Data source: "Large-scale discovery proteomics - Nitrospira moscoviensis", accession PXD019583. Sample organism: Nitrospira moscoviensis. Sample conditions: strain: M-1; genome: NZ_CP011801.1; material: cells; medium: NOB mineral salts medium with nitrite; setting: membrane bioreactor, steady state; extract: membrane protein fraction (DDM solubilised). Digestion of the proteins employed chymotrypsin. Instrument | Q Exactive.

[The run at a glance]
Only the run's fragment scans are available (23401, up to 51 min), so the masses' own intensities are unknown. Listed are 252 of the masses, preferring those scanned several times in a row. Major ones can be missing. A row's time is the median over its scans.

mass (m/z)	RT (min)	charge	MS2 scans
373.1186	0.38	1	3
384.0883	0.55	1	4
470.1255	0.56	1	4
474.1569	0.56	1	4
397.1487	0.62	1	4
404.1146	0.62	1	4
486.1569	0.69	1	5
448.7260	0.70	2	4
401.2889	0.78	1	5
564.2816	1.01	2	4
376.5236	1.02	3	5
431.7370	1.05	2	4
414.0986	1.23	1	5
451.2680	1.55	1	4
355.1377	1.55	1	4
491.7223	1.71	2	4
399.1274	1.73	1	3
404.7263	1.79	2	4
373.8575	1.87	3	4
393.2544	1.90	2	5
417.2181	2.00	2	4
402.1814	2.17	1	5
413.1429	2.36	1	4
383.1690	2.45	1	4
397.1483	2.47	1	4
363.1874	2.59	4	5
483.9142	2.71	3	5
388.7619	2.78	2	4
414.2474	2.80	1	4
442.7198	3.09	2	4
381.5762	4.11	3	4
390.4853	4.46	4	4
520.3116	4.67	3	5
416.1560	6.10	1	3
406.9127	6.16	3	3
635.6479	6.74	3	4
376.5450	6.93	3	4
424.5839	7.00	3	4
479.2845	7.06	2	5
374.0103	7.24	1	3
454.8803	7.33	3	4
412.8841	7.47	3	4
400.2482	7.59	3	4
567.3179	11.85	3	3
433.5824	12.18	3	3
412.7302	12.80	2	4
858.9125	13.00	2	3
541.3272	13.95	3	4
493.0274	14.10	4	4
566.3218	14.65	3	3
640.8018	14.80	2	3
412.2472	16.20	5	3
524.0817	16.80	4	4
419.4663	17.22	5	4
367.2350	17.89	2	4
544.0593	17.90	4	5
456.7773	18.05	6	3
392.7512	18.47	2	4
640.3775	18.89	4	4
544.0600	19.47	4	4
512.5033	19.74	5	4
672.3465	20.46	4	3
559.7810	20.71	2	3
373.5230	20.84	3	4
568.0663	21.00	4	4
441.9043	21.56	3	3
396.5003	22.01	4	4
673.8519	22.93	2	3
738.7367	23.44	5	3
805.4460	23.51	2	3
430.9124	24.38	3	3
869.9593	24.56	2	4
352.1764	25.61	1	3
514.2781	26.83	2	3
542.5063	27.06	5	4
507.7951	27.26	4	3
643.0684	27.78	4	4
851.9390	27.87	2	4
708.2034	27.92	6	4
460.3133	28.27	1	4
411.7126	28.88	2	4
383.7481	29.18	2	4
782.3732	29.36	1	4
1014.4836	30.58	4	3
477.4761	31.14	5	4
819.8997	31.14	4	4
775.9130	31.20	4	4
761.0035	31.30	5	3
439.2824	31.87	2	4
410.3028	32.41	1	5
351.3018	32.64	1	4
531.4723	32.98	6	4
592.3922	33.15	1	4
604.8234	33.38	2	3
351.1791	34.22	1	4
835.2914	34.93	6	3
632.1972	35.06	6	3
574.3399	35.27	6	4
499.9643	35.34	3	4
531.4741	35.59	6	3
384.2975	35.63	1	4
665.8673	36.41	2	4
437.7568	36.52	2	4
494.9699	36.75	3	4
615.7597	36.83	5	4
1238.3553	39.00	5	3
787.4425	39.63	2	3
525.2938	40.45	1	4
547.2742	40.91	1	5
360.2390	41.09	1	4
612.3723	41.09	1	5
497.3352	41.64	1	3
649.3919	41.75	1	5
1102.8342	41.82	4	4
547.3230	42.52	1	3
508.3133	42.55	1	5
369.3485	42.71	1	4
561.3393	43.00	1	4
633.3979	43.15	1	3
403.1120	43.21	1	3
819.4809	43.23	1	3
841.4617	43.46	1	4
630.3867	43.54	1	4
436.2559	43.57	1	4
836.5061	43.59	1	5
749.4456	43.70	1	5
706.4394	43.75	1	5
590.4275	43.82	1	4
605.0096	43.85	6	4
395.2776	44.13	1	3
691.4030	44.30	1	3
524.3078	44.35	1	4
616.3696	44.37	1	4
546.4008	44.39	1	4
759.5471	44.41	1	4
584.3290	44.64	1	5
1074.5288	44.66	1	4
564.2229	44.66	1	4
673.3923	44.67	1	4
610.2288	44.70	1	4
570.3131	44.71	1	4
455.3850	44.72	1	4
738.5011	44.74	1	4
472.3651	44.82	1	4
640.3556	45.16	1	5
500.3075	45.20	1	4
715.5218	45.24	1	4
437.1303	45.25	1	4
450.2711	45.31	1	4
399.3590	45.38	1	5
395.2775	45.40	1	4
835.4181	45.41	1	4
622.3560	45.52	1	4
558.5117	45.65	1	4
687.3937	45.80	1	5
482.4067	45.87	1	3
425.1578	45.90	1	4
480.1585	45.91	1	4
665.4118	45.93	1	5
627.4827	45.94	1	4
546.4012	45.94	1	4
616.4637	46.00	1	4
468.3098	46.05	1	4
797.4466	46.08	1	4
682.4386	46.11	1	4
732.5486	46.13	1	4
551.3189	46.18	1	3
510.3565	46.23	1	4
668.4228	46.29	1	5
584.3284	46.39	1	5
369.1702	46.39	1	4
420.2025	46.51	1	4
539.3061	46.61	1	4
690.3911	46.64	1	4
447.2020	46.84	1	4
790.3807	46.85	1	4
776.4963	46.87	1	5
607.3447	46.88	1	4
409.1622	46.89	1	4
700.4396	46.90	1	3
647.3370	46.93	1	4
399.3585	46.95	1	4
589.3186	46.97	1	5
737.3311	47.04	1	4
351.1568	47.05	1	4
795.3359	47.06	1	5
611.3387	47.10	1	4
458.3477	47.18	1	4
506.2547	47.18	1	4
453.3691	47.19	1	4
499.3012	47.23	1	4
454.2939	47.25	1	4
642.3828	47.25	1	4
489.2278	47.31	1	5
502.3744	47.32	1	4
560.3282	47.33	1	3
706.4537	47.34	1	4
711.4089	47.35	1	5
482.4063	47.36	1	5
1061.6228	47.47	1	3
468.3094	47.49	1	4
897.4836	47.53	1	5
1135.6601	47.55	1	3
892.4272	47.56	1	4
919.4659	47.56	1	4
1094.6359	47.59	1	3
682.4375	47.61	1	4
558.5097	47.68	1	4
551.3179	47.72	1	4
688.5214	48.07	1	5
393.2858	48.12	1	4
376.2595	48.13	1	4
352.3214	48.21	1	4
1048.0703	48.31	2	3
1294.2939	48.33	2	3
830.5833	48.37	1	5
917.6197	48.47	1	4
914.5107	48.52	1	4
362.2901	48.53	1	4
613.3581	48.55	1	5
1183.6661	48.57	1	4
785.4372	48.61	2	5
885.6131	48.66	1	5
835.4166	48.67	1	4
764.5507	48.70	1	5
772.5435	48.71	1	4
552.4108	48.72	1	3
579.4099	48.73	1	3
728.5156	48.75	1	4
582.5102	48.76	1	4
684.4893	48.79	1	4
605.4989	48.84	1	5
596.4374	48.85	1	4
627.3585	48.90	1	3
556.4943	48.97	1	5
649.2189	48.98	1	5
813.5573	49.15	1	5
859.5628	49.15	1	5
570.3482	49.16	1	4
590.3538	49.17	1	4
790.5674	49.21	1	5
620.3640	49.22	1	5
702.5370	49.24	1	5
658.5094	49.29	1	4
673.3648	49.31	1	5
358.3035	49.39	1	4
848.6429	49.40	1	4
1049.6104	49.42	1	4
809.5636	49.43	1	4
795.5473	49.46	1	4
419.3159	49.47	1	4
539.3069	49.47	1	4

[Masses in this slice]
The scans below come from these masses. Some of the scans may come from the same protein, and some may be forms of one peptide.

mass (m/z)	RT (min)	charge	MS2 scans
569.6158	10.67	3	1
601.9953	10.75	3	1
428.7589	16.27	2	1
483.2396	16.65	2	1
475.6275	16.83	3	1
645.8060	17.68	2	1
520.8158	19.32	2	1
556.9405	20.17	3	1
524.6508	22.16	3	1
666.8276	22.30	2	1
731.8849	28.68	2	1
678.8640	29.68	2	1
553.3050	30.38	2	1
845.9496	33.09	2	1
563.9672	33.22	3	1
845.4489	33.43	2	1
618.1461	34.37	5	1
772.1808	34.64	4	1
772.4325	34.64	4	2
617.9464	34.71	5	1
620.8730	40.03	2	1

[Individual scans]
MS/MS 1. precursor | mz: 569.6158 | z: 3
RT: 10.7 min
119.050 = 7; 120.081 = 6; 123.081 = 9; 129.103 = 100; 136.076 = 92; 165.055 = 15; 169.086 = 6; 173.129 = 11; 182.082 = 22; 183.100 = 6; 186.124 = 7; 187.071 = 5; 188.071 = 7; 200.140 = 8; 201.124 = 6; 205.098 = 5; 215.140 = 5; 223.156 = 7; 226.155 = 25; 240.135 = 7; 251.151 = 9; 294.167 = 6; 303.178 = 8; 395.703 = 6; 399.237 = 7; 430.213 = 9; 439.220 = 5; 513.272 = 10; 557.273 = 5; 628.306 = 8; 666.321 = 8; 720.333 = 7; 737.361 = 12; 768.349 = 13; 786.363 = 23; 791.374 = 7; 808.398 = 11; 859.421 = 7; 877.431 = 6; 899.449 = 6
Identified fragments: 136.076 (immonium Y); 173.129 (SI-CO internal); 182.082 (y_1); 187.071 (GE internal); 200.140 (AK internal); 201.124 (SI internal); 226.155 (b_2); 399.237 (AAKQ internal); 513.272 (b_5); 666.321 (y_5); 720.333 (y_6-NH3); 737.361 (y_6); 768.349 (b_8-H2O); 786.363 (b_8); 791.374 (y_7-NH3); 808.398 (y_7); 899.449 (b_9)
First choice: PKTGEEGSIAAKQNNY
Match probability: 0.90

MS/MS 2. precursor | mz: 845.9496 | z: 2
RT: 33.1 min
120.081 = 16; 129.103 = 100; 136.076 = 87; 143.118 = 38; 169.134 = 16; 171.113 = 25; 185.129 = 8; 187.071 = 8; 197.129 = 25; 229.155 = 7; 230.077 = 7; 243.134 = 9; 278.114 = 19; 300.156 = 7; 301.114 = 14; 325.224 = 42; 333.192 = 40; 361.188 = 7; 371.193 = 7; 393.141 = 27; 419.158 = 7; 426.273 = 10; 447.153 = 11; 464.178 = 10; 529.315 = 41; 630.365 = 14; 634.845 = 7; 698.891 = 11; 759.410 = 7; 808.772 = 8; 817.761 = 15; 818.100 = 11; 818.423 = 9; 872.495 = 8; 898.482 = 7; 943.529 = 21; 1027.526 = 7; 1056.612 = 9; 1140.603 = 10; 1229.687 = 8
Identified fragments: 136.076 (immonium Y); 143.118 (a_2); 171.113 (b_2); 300.156 (DAI internal); 301.114 (NDA internal); 325.224 (PVK internal); 333.192 (y_2); 371.193 (DAIA internal); 393.141 (YND internal); 426.273 (TPVK internal); 464.178 (YNDA internal); 529.315 (y_4); 630.365 (y_5); 759.410 (y_6); 872.495 (y_7); 943.529 (y_8); 1056.612 (y_9)
First choice: AVYNDAIAIETPVKW selected as M+1
Match probability: 0.99

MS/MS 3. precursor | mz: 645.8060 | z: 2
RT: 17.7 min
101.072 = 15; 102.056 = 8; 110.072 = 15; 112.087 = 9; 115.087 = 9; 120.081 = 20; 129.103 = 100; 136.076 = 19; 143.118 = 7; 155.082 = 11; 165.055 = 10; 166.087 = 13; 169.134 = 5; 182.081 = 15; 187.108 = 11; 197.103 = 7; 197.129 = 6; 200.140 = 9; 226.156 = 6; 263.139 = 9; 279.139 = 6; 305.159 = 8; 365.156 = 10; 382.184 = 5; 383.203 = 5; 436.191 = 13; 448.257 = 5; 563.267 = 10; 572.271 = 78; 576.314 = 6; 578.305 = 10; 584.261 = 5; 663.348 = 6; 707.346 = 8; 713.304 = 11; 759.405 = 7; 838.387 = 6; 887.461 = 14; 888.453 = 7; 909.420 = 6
Identified fragments: 101.072 (immonium Q); 102.056 (immonium E); 112.087 (immonium R-NH3); 120.081 (immonium F); 166.087 (y_1); 305.159 (y_2-NH3); 365.156 (b_3-NH3); 382.184 (b_3); 436.191 (b_4-NH3); 563.267 (b_10++); 578.305 (y_5); 584.261 (b_5); 707.346 (y_6); 713.304 (b_6); 838.387 (y_7); 909.420 (y_8)
First choice: (-17.03)-QNRAMEQAGRF
Match probability: 0.99

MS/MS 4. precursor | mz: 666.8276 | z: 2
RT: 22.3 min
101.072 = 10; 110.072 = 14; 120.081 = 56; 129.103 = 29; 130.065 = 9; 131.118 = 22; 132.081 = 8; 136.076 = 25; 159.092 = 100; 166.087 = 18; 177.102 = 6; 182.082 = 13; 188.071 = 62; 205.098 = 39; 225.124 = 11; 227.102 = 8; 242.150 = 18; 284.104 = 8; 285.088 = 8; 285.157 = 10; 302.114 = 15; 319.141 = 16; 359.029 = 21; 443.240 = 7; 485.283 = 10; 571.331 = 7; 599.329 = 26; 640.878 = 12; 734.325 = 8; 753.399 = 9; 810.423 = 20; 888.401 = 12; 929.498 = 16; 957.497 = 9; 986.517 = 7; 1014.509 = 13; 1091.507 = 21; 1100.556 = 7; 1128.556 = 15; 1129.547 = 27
Identified fragments: 101.072 (immonium Q); 120.081 (immonium F); 159.092 (immonium W); 205.098 (y_1); 225.124 (b_2-NH3); 242.150 (b_2); 302.114 (y_2-NH3); 319.141 (y_2); 485.283 (b_4); 571.331 (a_5); 599.329 (b_5); 734.325 (y_7); 753.399 (b_7); 810.423 (b_8); 929.498 (a_9); 957.497 (b_9); 986.517 (a_10); 1014.509 (b_10); 1091.507 (y_10); 1100.556 (a_11); 1128.556 (b_11)
First choice: IQSRNPGGFGNW
Match probability: 0.99

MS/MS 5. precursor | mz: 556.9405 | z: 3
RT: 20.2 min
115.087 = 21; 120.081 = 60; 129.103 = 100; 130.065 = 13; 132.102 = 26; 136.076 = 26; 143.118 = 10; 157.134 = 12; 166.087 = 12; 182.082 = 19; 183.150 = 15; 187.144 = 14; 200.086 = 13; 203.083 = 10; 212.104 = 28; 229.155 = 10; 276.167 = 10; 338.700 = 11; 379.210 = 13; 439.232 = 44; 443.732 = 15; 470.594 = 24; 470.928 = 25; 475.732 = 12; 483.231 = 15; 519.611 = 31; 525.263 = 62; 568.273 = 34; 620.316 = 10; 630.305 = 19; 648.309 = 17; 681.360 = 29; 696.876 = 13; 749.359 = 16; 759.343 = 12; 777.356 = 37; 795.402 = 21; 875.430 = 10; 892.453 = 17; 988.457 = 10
Identified fragments: 120.081 (immonium F); 136.076 (immonium Y); 182.082 (y_1); 212.104 (PN internal); 439.232 (y_3); 483.231 (b_4-H2O); 568.273 (y_4); 620.316 (a_5); 630.305 (b_5-H2O); 648.309 (b_5); 681.360 (y_5); 749.359 (a_6); 759.343 (b_6-H2O); 777.356 (b_6); 795.402 (y_6); 875.430 (y_7-NH3); 892.453 (y_7); 988.457 (b_8)
First choice: ENRTFEPNLETRY
Match probability: 0.99

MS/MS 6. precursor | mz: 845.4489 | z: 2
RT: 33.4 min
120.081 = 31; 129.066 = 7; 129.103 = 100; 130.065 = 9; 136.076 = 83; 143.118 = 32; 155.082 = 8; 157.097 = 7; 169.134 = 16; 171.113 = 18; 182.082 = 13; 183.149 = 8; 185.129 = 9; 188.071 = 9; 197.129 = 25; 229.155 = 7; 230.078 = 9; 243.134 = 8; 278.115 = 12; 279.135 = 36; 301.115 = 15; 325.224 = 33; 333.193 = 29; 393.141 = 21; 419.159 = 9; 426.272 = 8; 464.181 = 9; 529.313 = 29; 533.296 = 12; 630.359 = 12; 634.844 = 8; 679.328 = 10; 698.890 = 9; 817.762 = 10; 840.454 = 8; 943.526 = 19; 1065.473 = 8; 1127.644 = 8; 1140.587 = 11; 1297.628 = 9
Identified fragments: 136.076 (immonium Y); 143.118 (a_2); 171.113 (b_2); 301.115 (NDA internal); 325.224 (PVK internal); 333.193 (y_2); 393.141 (YND internal); 426.272 (TPVK internal); 464.181 (YNDA internal); 529.313 (y_4); 630.359 (y_5); 943.526 (y_8); 1127.644 (y_10)
First choice: AVYNDAIAIETPVKW
Match probability: 0.90

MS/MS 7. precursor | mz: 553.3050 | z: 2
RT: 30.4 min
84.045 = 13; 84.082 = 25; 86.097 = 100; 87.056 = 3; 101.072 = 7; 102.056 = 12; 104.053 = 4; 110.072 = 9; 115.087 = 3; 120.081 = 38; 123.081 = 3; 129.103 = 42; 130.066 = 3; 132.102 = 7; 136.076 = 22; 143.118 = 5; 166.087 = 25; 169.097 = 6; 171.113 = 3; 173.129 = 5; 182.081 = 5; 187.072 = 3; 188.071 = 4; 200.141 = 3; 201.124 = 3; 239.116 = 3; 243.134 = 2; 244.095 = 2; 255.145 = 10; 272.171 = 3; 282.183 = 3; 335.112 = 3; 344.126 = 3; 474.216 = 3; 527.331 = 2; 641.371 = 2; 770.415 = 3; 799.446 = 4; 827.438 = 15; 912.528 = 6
Identified fragments: 84.045 (immonium E-H2O); 86.097 (immonium L/I); 102.056 (immonium E); 120.081 (immonium F); 143.118 (GL-CO internal); 166.087 (y_1); 171.113 (GL internal); 187.072 (GE internal); 244.095 (GGE internal); 527.331 (b_5); 641.371 (b_7); 770.415 (b_8); 799.446 (a_9); 827.438 (b_9)
First choice: SRGLLGGEGLF
Match probability: 0.99

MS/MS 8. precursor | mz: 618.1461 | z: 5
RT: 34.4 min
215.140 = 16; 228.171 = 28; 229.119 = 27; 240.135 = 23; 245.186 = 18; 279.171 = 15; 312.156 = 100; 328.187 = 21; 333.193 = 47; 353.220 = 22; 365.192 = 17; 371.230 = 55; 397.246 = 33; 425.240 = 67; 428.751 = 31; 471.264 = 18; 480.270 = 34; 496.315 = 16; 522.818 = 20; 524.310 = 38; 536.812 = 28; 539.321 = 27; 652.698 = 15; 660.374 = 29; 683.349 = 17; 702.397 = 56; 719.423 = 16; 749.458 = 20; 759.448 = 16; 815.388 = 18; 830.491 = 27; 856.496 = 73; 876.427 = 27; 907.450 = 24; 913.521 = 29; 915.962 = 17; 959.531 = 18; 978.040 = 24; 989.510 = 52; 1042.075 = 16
Identified fragments: 240.135 (b_2-H2O); 312.156 (PVD internal); 328.187 (VDI internal); 333.193 (y_2); 353.220 (b_3-H2O); 371.230 (b_3); 425.240 (PVDI internal); 428.751 (y_7++); 524.310 (PVDIV internal); 539.321 (b_5); 660.374 (y_5); 749.458 (b_7); 759.448 (y_6); 856.496 (y_7); 913.521 (b_16++); 978.040 (b_17++); 1042.075 (b_18++)
First choice: KELPAPIKPRYLFGTNEQFPVDIVKW selected as M+1
Match probability: 0.90

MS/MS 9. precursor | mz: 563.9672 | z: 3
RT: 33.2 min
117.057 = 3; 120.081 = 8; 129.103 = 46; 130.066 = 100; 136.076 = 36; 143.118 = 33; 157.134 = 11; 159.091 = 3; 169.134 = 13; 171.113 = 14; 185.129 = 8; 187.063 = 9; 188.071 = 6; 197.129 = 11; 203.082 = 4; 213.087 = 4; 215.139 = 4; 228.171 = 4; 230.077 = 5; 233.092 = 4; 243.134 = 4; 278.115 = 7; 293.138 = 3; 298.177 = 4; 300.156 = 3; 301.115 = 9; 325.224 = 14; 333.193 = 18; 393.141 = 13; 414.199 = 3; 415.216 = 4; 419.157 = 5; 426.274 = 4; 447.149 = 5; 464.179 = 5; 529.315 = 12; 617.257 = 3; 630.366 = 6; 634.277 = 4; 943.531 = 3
Same neutral mass as scan 6, at another charge and at about the same time. Shared peaks include that scan's b_2, y_2, y_4, y_5 and y_8.
Identified fragments: 136.076 (immonium Y); 143.118 (a_2); 159.091 (immonium W); 171.113 (b_2); 298.177 (TPV internal); 300.156 (DAI internal); 301.115 (NDA internal); 325.224 (PVK internal); 333.193 (y_2); 393.141 (YND internal); 414.199 (NDAI internal); 426.274 (TPVK internal); 464.179 (YNDA internal); 529.315 (y_4); 617.257 (b_6-NH3); 630.366 (y_5); 634.277 (b_6); 943.531 (y_8)
First choice: AVYNDAIAIETPVKW
Match probability: 0.90

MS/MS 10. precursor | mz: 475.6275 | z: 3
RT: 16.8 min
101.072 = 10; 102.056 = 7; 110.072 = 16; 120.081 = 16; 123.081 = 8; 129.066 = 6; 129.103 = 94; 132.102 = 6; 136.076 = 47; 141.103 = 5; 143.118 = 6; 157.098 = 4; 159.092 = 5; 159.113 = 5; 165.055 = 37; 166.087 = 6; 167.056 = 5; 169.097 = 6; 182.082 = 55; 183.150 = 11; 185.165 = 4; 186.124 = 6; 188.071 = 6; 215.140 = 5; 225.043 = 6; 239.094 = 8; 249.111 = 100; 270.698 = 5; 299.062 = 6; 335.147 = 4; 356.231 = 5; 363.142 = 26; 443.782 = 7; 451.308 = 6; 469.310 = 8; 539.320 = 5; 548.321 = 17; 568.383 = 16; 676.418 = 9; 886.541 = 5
Identified fragments: 102.056 (immonium E); 132.102 (y_1); 136.076 (immonium Y); 443.782 (y_7++); 539.320 (b_5); 548.321 (y_4); 676.418 (y_5)
First choice: KELPAPIKPRYL
Match probability: 0.90

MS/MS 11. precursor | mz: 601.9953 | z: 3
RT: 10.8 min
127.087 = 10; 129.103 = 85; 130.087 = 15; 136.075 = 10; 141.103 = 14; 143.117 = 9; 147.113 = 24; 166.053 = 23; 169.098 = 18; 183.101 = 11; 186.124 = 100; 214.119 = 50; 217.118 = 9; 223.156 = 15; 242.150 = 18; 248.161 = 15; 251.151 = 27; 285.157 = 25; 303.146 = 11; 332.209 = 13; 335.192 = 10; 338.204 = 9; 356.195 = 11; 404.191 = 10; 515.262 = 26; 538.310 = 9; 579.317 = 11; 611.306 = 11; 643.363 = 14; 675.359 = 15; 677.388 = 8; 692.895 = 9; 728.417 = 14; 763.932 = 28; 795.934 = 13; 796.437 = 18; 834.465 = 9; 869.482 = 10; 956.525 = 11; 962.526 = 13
Identified fragments: 166.053 (y_1); 186.124 (a_2); 214.119 (b_2); 242.150 (VAA internal); 285.157 (b_3); 356.195 (b_4); 579.317 (y_11-CH4SO++); 611.306 (y_11++); 643.363 (y_12-CH4SO++); 675.359 (y_12++); 677.388 (y_5); 728.417 (y_6-CH4SO); 763.932 (y_15-CH4SO++); 795.934 (y_15++); 796.437 (y_15++ M+1)
First choice: NVAAVKAPGFGDRRKAM(+15.99)
Match probability: 0.90

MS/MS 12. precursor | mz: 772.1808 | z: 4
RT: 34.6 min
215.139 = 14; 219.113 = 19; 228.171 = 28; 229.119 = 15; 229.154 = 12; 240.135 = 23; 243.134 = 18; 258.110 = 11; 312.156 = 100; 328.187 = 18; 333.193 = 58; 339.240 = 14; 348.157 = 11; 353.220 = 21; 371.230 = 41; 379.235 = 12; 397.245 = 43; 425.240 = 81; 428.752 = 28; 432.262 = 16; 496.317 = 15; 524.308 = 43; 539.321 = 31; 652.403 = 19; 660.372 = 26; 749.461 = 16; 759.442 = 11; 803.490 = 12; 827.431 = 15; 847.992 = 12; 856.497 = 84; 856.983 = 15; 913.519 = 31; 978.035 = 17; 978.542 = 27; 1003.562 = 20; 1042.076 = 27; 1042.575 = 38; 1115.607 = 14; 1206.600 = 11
Identified fragments: 215.139 (EL-CO internal); 228.171 (VK internal); 229.119 (DI internal); 240.135 (b_2-H2O); 243.134 (EL internal); 258.110 (EQ internal); 312.156 (PVD internal); 328.187 (VDI internal); 333.193 (y_2); 339.240 (PIK internal); 353.220 (b_3-H2O); 371.230 (b_3); 379.235 (LPAP internal); 425.240 (PVDI internal); 428.752 (y_7++); 432.262 (y_3); 524.308 (PVDIV internal); 539.321 (b_5); 652.403 (PVDIVK internal); 660.372 (y_5); 749.461 (b_7); 759.442 (y_6); 847.992 (b_15-NH3++); 856.497 (y_7); 913.519 (b_16++); 978.035 (b_17++); 978.542 (b_17++ M+1); 1003.562 (y_8); 1042.076 (b_18++); 1042.575 (b_18++ M+1); 1115.607 (b_19++)
First choice: KELPAPIKPRYLFGTNEQFPVDIVKW
Match probability: 0.90

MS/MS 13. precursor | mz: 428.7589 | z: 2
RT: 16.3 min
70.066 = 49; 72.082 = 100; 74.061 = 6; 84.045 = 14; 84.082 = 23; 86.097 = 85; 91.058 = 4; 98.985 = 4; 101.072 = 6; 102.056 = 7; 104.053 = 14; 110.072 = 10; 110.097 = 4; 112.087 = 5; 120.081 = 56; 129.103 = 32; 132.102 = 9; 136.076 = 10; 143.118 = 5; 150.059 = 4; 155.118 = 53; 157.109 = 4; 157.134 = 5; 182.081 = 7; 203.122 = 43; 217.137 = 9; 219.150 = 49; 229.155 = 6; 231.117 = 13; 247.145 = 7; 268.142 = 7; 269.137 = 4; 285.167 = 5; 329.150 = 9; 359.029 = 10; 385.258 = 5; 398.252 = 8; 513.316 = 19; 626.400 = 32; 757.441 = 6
Identified fragments: 70.066 (immonium P); 72.082 (immonium V); 84.045 (immonium Q-NH3); 86.097 (immonium L/I); 101.072 (immonium Q); 104.053 (immonium M); 112.087 (immonium R-NH3); 132.102 (y_1); 203.122 (a_2); 229.155 (y_2); 231.117 (b_2); 285.167 (QR internal); 385.258 (y_3); 398.252 (IQR internal); 513.316 (y_4); 626.400 (y_5); 757.441 (y_6)
First choice: VMIQRPL
Match probability: 0.99

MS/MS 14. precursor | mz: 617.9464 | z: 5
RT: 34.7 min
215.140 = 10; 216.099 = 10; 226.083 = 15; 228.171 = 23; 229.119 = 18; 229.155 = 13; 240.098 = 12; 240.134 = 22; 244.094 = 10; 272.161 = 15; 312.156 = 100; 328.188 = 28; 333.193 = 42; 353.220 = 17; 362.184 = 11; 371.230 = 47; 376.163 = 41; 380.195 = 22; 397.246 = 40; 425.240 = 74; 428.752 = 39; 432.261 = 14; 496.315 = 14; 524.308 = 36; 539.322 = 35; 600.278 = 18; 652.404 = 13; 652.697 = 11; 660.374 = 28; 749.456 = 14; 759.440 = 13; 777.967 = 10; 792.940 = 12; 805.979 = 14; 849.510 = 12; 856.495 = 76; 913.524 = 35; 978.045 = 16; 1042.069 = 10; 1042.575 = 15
Same neutral mass as scan 12, at another charge and at about the same time. The peaks in common include that scan's b_17++, b_18++, y_2, y_3, y_5, y_6, y_7 and y_7++.
Identified fragments: 216.099 (TN internal); 226.083 (NE-H2O internal); 228.171 (VK internal); 229.119 (DI internal); 240.134 (b_2-H2O); 244.094 (NE internal); 312.156 (PVD internal); 328.188 (VDI internal); 333.193 (y_2); 353.220 (b_3-H2O); 371.230 (b_3); 425.240 (PVDI internal); 428.752 (y_7++); 432.261 (y_3); 524.308 (PVDIV internal); 539.322 (b_5); 652.404 (PVDIVK internal); 660.374 (y_5); 749.456 (b_7); 759.440 (y_6); 805.979 (b_14++); 856.495 (y_7); 913.524 (b_16++); 978.045 (b_17++); 1042.069 (b_18++); 1042.575 (b_18++ M+1)
First choice: KELPAPIKPRYLFGTNEQFPVDIVKW
Match probability: 0.90

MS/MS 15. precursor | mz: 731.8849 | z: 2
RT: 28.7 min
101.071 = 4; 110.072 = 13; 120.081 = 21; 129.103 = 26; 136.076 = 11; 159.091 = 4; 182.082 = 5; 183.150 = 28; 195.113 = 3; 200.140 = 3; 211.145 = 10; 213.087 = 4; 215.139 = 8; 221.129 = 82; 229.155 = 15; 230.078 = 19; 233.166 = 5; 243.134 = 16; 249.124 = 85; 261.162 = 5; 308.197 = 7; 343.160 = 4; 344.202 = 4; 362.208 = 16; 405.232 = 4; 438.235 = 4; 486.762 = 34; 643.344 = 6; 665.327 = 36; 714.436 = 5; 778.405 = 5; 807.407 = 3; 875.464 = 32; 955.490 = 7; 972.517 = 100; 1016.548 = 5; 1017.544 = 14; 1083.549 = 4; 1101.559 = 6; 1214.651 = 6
Identified fragments: 120.081 (immonium F); 136.076 (immonium Y); 182.082 (y_1); 183.150 (PI-CO internal); 195.113 (PP internal); 211.145 (PI internal); 215.139 (LE-CO internal); 221.129 (a_2); 233.166 (FL-CO internal); 243.134 (LE internal); 249.124 (b_2); 261.162 (FL internal); 308.197 (PPI internal); 362.208 (b_3); 438.235 (y_7++); 486.762 (y_8++); 665.327 (y_5); 778.405 (y_6); 875.464 (y_7); 955.490 (y_8-NH3); 972.517 (y_8); 1083.549 (y_9-H2O); 1101.559 (y_9); 1214.651 (y_10)
First choice: TFLEPPIPRETY
Match probability: 0.99

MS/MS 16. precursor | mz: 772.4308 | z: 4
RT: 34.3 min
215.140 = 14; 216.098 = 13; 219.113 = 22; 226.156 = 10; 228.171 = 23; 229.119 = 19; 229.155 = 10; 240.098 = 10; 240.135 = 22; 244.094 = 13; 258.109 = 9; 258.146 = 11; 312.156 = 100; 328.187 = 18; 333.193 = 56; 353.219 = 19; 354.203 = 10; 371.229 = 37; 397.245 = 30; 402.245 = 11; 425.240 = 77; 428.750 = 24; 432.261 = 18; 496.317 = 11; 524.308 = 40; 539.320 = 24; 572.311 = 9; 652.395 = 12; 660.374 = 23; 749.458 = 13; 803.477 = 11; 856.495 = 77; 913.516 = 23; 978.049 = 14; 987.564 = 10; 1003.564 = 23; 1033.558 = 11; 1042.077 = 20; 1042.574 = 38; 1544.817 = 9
Identified fragments: 216.098 (TN internal); 226.156 (KP internal); 228.171 (VK internal); 229.119 (DI internal); 240.098 (EQ-H2O internal); 240.135 (b_2-H2O); 244.094 (NE internal); 258.109 (EQ internal); 258.146 (b_2); 312.156 (PVD internal); 328.187 (VDI internal); 333.193 (y_2); 353.219 (b_3-H2O); 354.203 (b_3-NH3); 371.229 (b_3); 425.240 (PVDI internal); 428.750 (y_7++); 432.261 (y_3); 524.308 (PVDIV internal); 539.320 (b_5); 660.374 (y_5); 749.458 (b_7); 856.495 (y_7); 913.516 (b_16++); 978.049 (b_17++); 1003.564 (y_8); 1033.558 (b_18-NH3++); 1042.077 (b_18++); 1042.574 (b_18++ M+1)
First choice: KELPAPIKPRYLFGTNEQFPVDIVKW selected as M+1
Match probability: 0.90

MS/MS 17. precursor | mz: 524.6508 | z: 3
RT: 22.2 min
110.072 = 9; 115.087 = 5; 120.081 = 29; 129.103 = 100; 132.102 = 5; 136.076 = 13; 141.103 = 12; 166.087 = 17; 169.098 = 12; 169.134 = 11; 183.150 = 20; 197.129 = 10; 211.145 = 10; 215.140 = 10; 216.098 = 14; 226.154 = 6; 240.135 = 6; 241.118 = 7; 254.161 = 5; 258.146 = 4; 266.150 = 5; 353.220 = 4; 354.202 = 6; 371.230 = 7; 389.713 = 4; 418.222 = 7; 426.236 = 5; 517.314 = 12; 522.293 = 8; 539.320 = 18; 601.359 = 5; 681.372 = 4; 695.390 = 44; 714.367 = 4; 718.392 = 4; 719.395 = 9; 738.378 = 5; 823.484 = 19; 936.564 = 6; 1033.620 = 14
Compared with scan 10, this peptide measures about 147.07 Da heavier. Recurring here: scan 10's b_5. Shifted by that mass, divided by the ion's charge: that scan's y_4 to 695.390 (y_5 here), y_5 to 823.484 (y_6 here), y_7++ to 517.314 (y_8++ here).
Identified fragments: 120.081 (immonium F); 136.076 (immonium Y); 141.103 (PA-CO internal); 166.087 (y_1); 169.098 (PA internal); 183.150 (LP-CO internal); 211.145 (LP internal); 226.154 (KP internal); 240.135 (b_2-H2O); 241.118 (b_2-NH3); 254.161 (PR internal); 258.146 (b_2); 266.150 (PAP internal); 353.220 (b_3-H2O); 354.202 (b_3-NH3); 371.230 (b_3); 517.314 (y_8++); 522.293 (b_5-NH3); 539.320 (b_5); 601.359 (y_10++); 695.390 (y_5); 823.484 (y_6); 936.564 (y_7); 1033.620 (y_8)
First choice: KELPAPIKPRYLF
Match probability: 0.99

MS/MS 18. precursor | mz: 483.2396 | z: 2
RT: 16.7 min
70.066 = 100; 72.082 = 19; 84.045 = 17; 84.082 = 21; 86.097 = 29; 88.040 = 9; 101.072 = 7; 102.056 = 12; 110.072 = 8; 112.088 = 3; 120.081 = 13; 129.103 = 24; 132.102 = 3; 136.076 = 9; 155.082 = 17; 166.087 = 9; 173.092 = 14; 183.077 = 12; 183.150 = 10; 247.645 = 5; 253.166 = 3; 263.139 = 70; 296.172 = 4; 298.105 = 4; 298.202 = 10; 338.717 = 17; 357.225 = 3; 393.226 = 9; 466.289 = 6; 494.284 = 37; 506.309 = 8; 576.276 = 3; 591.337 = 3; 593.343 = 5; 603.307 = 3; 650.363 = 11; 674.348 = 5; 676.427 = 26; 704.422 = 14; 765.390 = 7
Identified fragments: 84.045 (immonium E-H2O); 86.097 (immonium L/I); 88.040 (immonium D); 102.056 (a_1); 112.088 (immonium R-NH3); 120.081 (immonium F); 166.087 (y_1); 173.092 (a_2); 183.077 (b_2-H2O); 298.105 (b_3-H2O); 393.226 (y_3); 506.309 (y_4); 593.343 (y_5); 650.363 (y_6); 765.390 (y_7)
First choice: EADGSIRAF
Match probability: 0.99
Likely also present: RISHPLPF, 2+, precursor 483.78. Ions: 263.139 (y_2); 357.225 (b_3); 494.284 (b_4); 591.337 (b_5); 704.422 (b_6)

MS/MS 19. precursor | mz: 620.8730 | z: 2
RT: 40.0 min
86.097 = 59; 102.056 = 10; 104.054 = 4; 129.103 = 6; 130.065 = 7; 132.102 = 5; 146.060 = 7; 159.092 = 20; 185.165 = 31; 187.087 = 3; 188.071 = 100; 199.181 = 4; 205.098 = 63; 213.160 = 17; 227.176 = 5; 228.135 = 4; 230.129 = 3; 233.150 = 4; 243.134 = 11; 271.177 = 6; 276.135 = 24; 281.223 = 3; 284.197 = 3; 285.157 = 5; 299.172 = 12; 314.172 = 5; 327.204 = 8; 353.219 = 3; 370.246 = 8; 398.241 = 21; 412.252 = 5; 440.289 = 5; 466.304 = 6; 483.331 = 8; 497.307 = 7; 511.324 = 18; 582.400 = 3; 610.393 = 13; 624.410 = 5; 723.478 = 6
Identified fragments: 86.097 (immonium L/I); 102.056 (immonium E); 159.092 (immonium W); 185.165 (a_2); 187.087 (y_1-H2O); 199.181 (IL-CO internal); 205.098 (y_1); 213.160 (b_2); 227.176 (IL internal); 228.135 (GGI internal); 243.134 (LE internal); 276.135 (y_2); 284.197 (b_3); 299.172 (IAGG internal); 314.172 (LEA internal); 327.204 (GGIV internal); 370.246 (a_5); 398.241 (b_5); 483.331 (a_6); 511.324 (b_6); 582.400 (a_7); 610.393 (b_7); 723.478 (b_8)
First choice: VIAGGIVILEAW
Match probability: 0.98

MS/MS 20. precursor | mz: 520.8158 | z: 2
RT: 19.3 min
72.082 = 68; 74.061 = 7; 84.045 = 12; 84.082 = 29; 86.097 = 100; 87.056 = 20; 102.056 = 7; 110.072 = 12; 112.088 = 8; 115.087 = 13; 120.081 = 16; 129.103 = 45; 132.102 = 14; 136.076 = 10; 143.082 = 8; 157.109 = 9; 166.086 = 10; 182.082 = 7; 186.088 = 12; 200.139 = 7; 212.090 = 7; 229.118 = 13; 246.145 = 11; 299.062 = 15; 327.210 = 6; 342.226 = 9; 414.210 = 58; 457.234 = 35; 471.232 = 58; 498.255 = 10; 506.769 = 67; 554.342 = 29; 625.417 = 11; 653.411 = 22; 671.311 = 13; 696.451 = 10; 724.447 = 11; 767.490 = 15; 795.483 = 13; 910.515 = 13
Identified fragments: none made
First choice: no reliable match

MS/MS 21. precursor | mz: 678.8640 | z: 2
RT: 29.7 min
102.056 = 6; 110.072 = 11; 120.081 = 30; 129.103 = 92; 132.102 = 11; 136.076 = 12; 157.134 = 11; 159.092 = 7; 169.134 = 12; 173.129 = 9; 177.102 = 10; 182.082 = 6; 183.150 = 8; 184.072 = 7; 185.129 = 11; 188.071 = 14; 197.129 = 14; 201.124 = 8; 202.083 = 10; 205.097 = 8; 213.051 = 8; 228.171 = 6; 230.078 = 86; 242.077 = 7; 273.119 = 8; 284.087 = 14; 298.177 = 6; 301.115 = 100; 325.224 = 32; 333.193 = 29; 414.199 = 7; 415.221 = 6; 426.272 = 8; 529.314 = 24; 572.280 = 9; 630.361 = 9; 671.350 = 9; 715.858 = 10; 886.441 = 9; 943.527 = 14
Relative to scan 9, the neutral mass is about 333.17 Da lighter. Shared peaks include that scan's y_2, y_4, y_5 and y_8. Shifted by that mass: that scan's b_6 to 301.115 (b_3 here).
Identified fragments: 102.056 (immonium E); 157.134 (AI-CO internal); 159.092 (immonium W); 169.134 (PV-CO internal); 185.129 (AI internal); 197.129 (PV internal); 202.083 (a_2); 205.097 (y_1); 213.051 (b_2-NH3); 228.171 (VK internal); 230.078 (b_2); 273.119 (a_3); 284.087 (b_3-NH3); 298.177 (TPV internal); 301.115 (b_3); 325.224 (PVK internal); 333.193 (y_2); 414.199 (b_4); 415.221 (AIET internal); 426.272 (TPVK internal); 529.314 (y_4); 630.361 (y_5); 943.527 (y_8)
First choice: NDAIAIETPVKW
Match probability: 0.99

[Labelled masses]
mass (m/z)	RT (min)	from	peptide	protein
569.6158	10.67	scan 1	PKTGEEGSIAAKQNNY	Putative Nitrite oxidoreductase, cytochrome c containing membrane subunit (A0A0K2GHE3)
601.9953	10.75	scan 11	NVAAVKAPGFGDRRKAM(+15.99)	groEL
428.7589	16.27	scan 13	VMIQRPL	Putative Nitrite oxidoreductase, cytochrome c containing membrane subunit (A0A0K2GHE3)
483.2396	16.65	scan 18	EADGSIRAF	Putative Nitrite oxidoreductase, cytochrome c containing membrane subunit (A0A0K2GHE3)
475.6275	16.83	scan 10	KELPAPIKPRYL	Putative Nitrite oxidoreductase, cytochrome c containing membrane subunit (A0A0K2GHE3)
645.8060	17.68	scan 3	(-17.03)-QNRAMEQAGRF	Lipoprotein (A0A0K2GJC6)
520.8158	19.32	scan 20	unlabelled	-
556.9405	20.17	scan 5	ENRTFEPNLETRY	Lipoprotein (A0A0K2GJC6)
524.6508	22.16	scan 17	KELPAPIKPRYLF	Putative Nitrite oxidoreductase, cytochrome c containing membrane subunit (A0A0K2GHE3)
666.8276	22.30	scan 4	IQSRNPGGFGNW	TIGR00266 family protein (A0A0K2GJ25)
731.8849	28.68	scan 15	TFLEPPIPRETY	Putative Nitrite oxidoreductase, cytochrome c containing membrane subunit (A0A0K2GHE3)
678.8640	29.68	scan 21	NDAIAIETPVKW	Putative Nitrite oxidoreductase, cytochrome c containing membrane subunit (A0A0K2GHE3)
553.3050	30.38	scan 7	SRGLLGGEGLF	TIGR00266 family protein (A0A0K2GJ25)
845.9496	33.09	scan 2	AVYNDAIAIETPVKW selected as M+1	Putative Nitrite oxidoreductase, cytochrome c containing membrane subunit (A0A0K2GHE3)
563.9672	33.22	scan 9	AVYNDAIAIETPVKW	Putative Nitrite oxidoreductase, cytochrome c containing membrane subunit (A0A0K2GHE3)
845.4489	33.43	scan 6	AVYNDAIAIETPVKW	Putative Nitrite oxidoreductase, cytochrome c containing membrane subunit (A0A0K2GHE3)
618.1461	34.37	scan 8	KELPAPIKPRYLFGTNEQFPVDIVKW selected as M+1	Putative Nitrite oxidoreductase, cytochrome c containing membrane subunit (A0A0K2GHE3)
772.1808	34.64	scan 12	KELPAPIKPRYLFGTNEQFPVDIVKW	Putative Nitrite oxidoreductase, cytochrome c containing membrane subunit (A0A0K2GHE3)
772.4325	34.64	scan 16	KELPAPIKPRYLFGTNEQFPVDIVKW selected as M+1	Putative Nitrite oxidoreductase, cytochrome c containing membrane subunit (A0A0K2GHE3)
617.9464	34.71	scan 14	KELPAPIKPRYLFGTNEQFPVDIVKW	Putative Nitrite oxidoreductase, cytochrome c containing membrane subunit (A0A0K2GHE3)
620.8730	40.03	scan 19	VIAGGIVILEAW	Putative Nitrite oxidoreductase, cytochrome c containing membrane subunit (A0A0K2GHE3)

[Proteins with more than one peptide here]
- Scans 1, 2, 6, 8, 9, 10, 12, 13, 14, 15, 16, 17, 18, 19 and 21: 10 peptides of Putative Nitrite oxidoreductase, cytochrome c containing membrane subunit (NITMOv2_3640, A0A0K2GHE3). These scans cover residues 400-465, 498-504, 550-561 and 566-577 of its 591 residues.
- Scans 3 and 5: 2 peptides of Lipoprotein (NITMOv2_4581, A0A0K2GJC6). These scans cover residues 63-75 and 167-177 of its 209 residues.
- Scans 4 and 7: 2 peptides of TIGR00266 family protein (NITMOv2_4561, A0A0K2GJ25). These scans cover residues 121-131 and 207-218 of its 227 residues.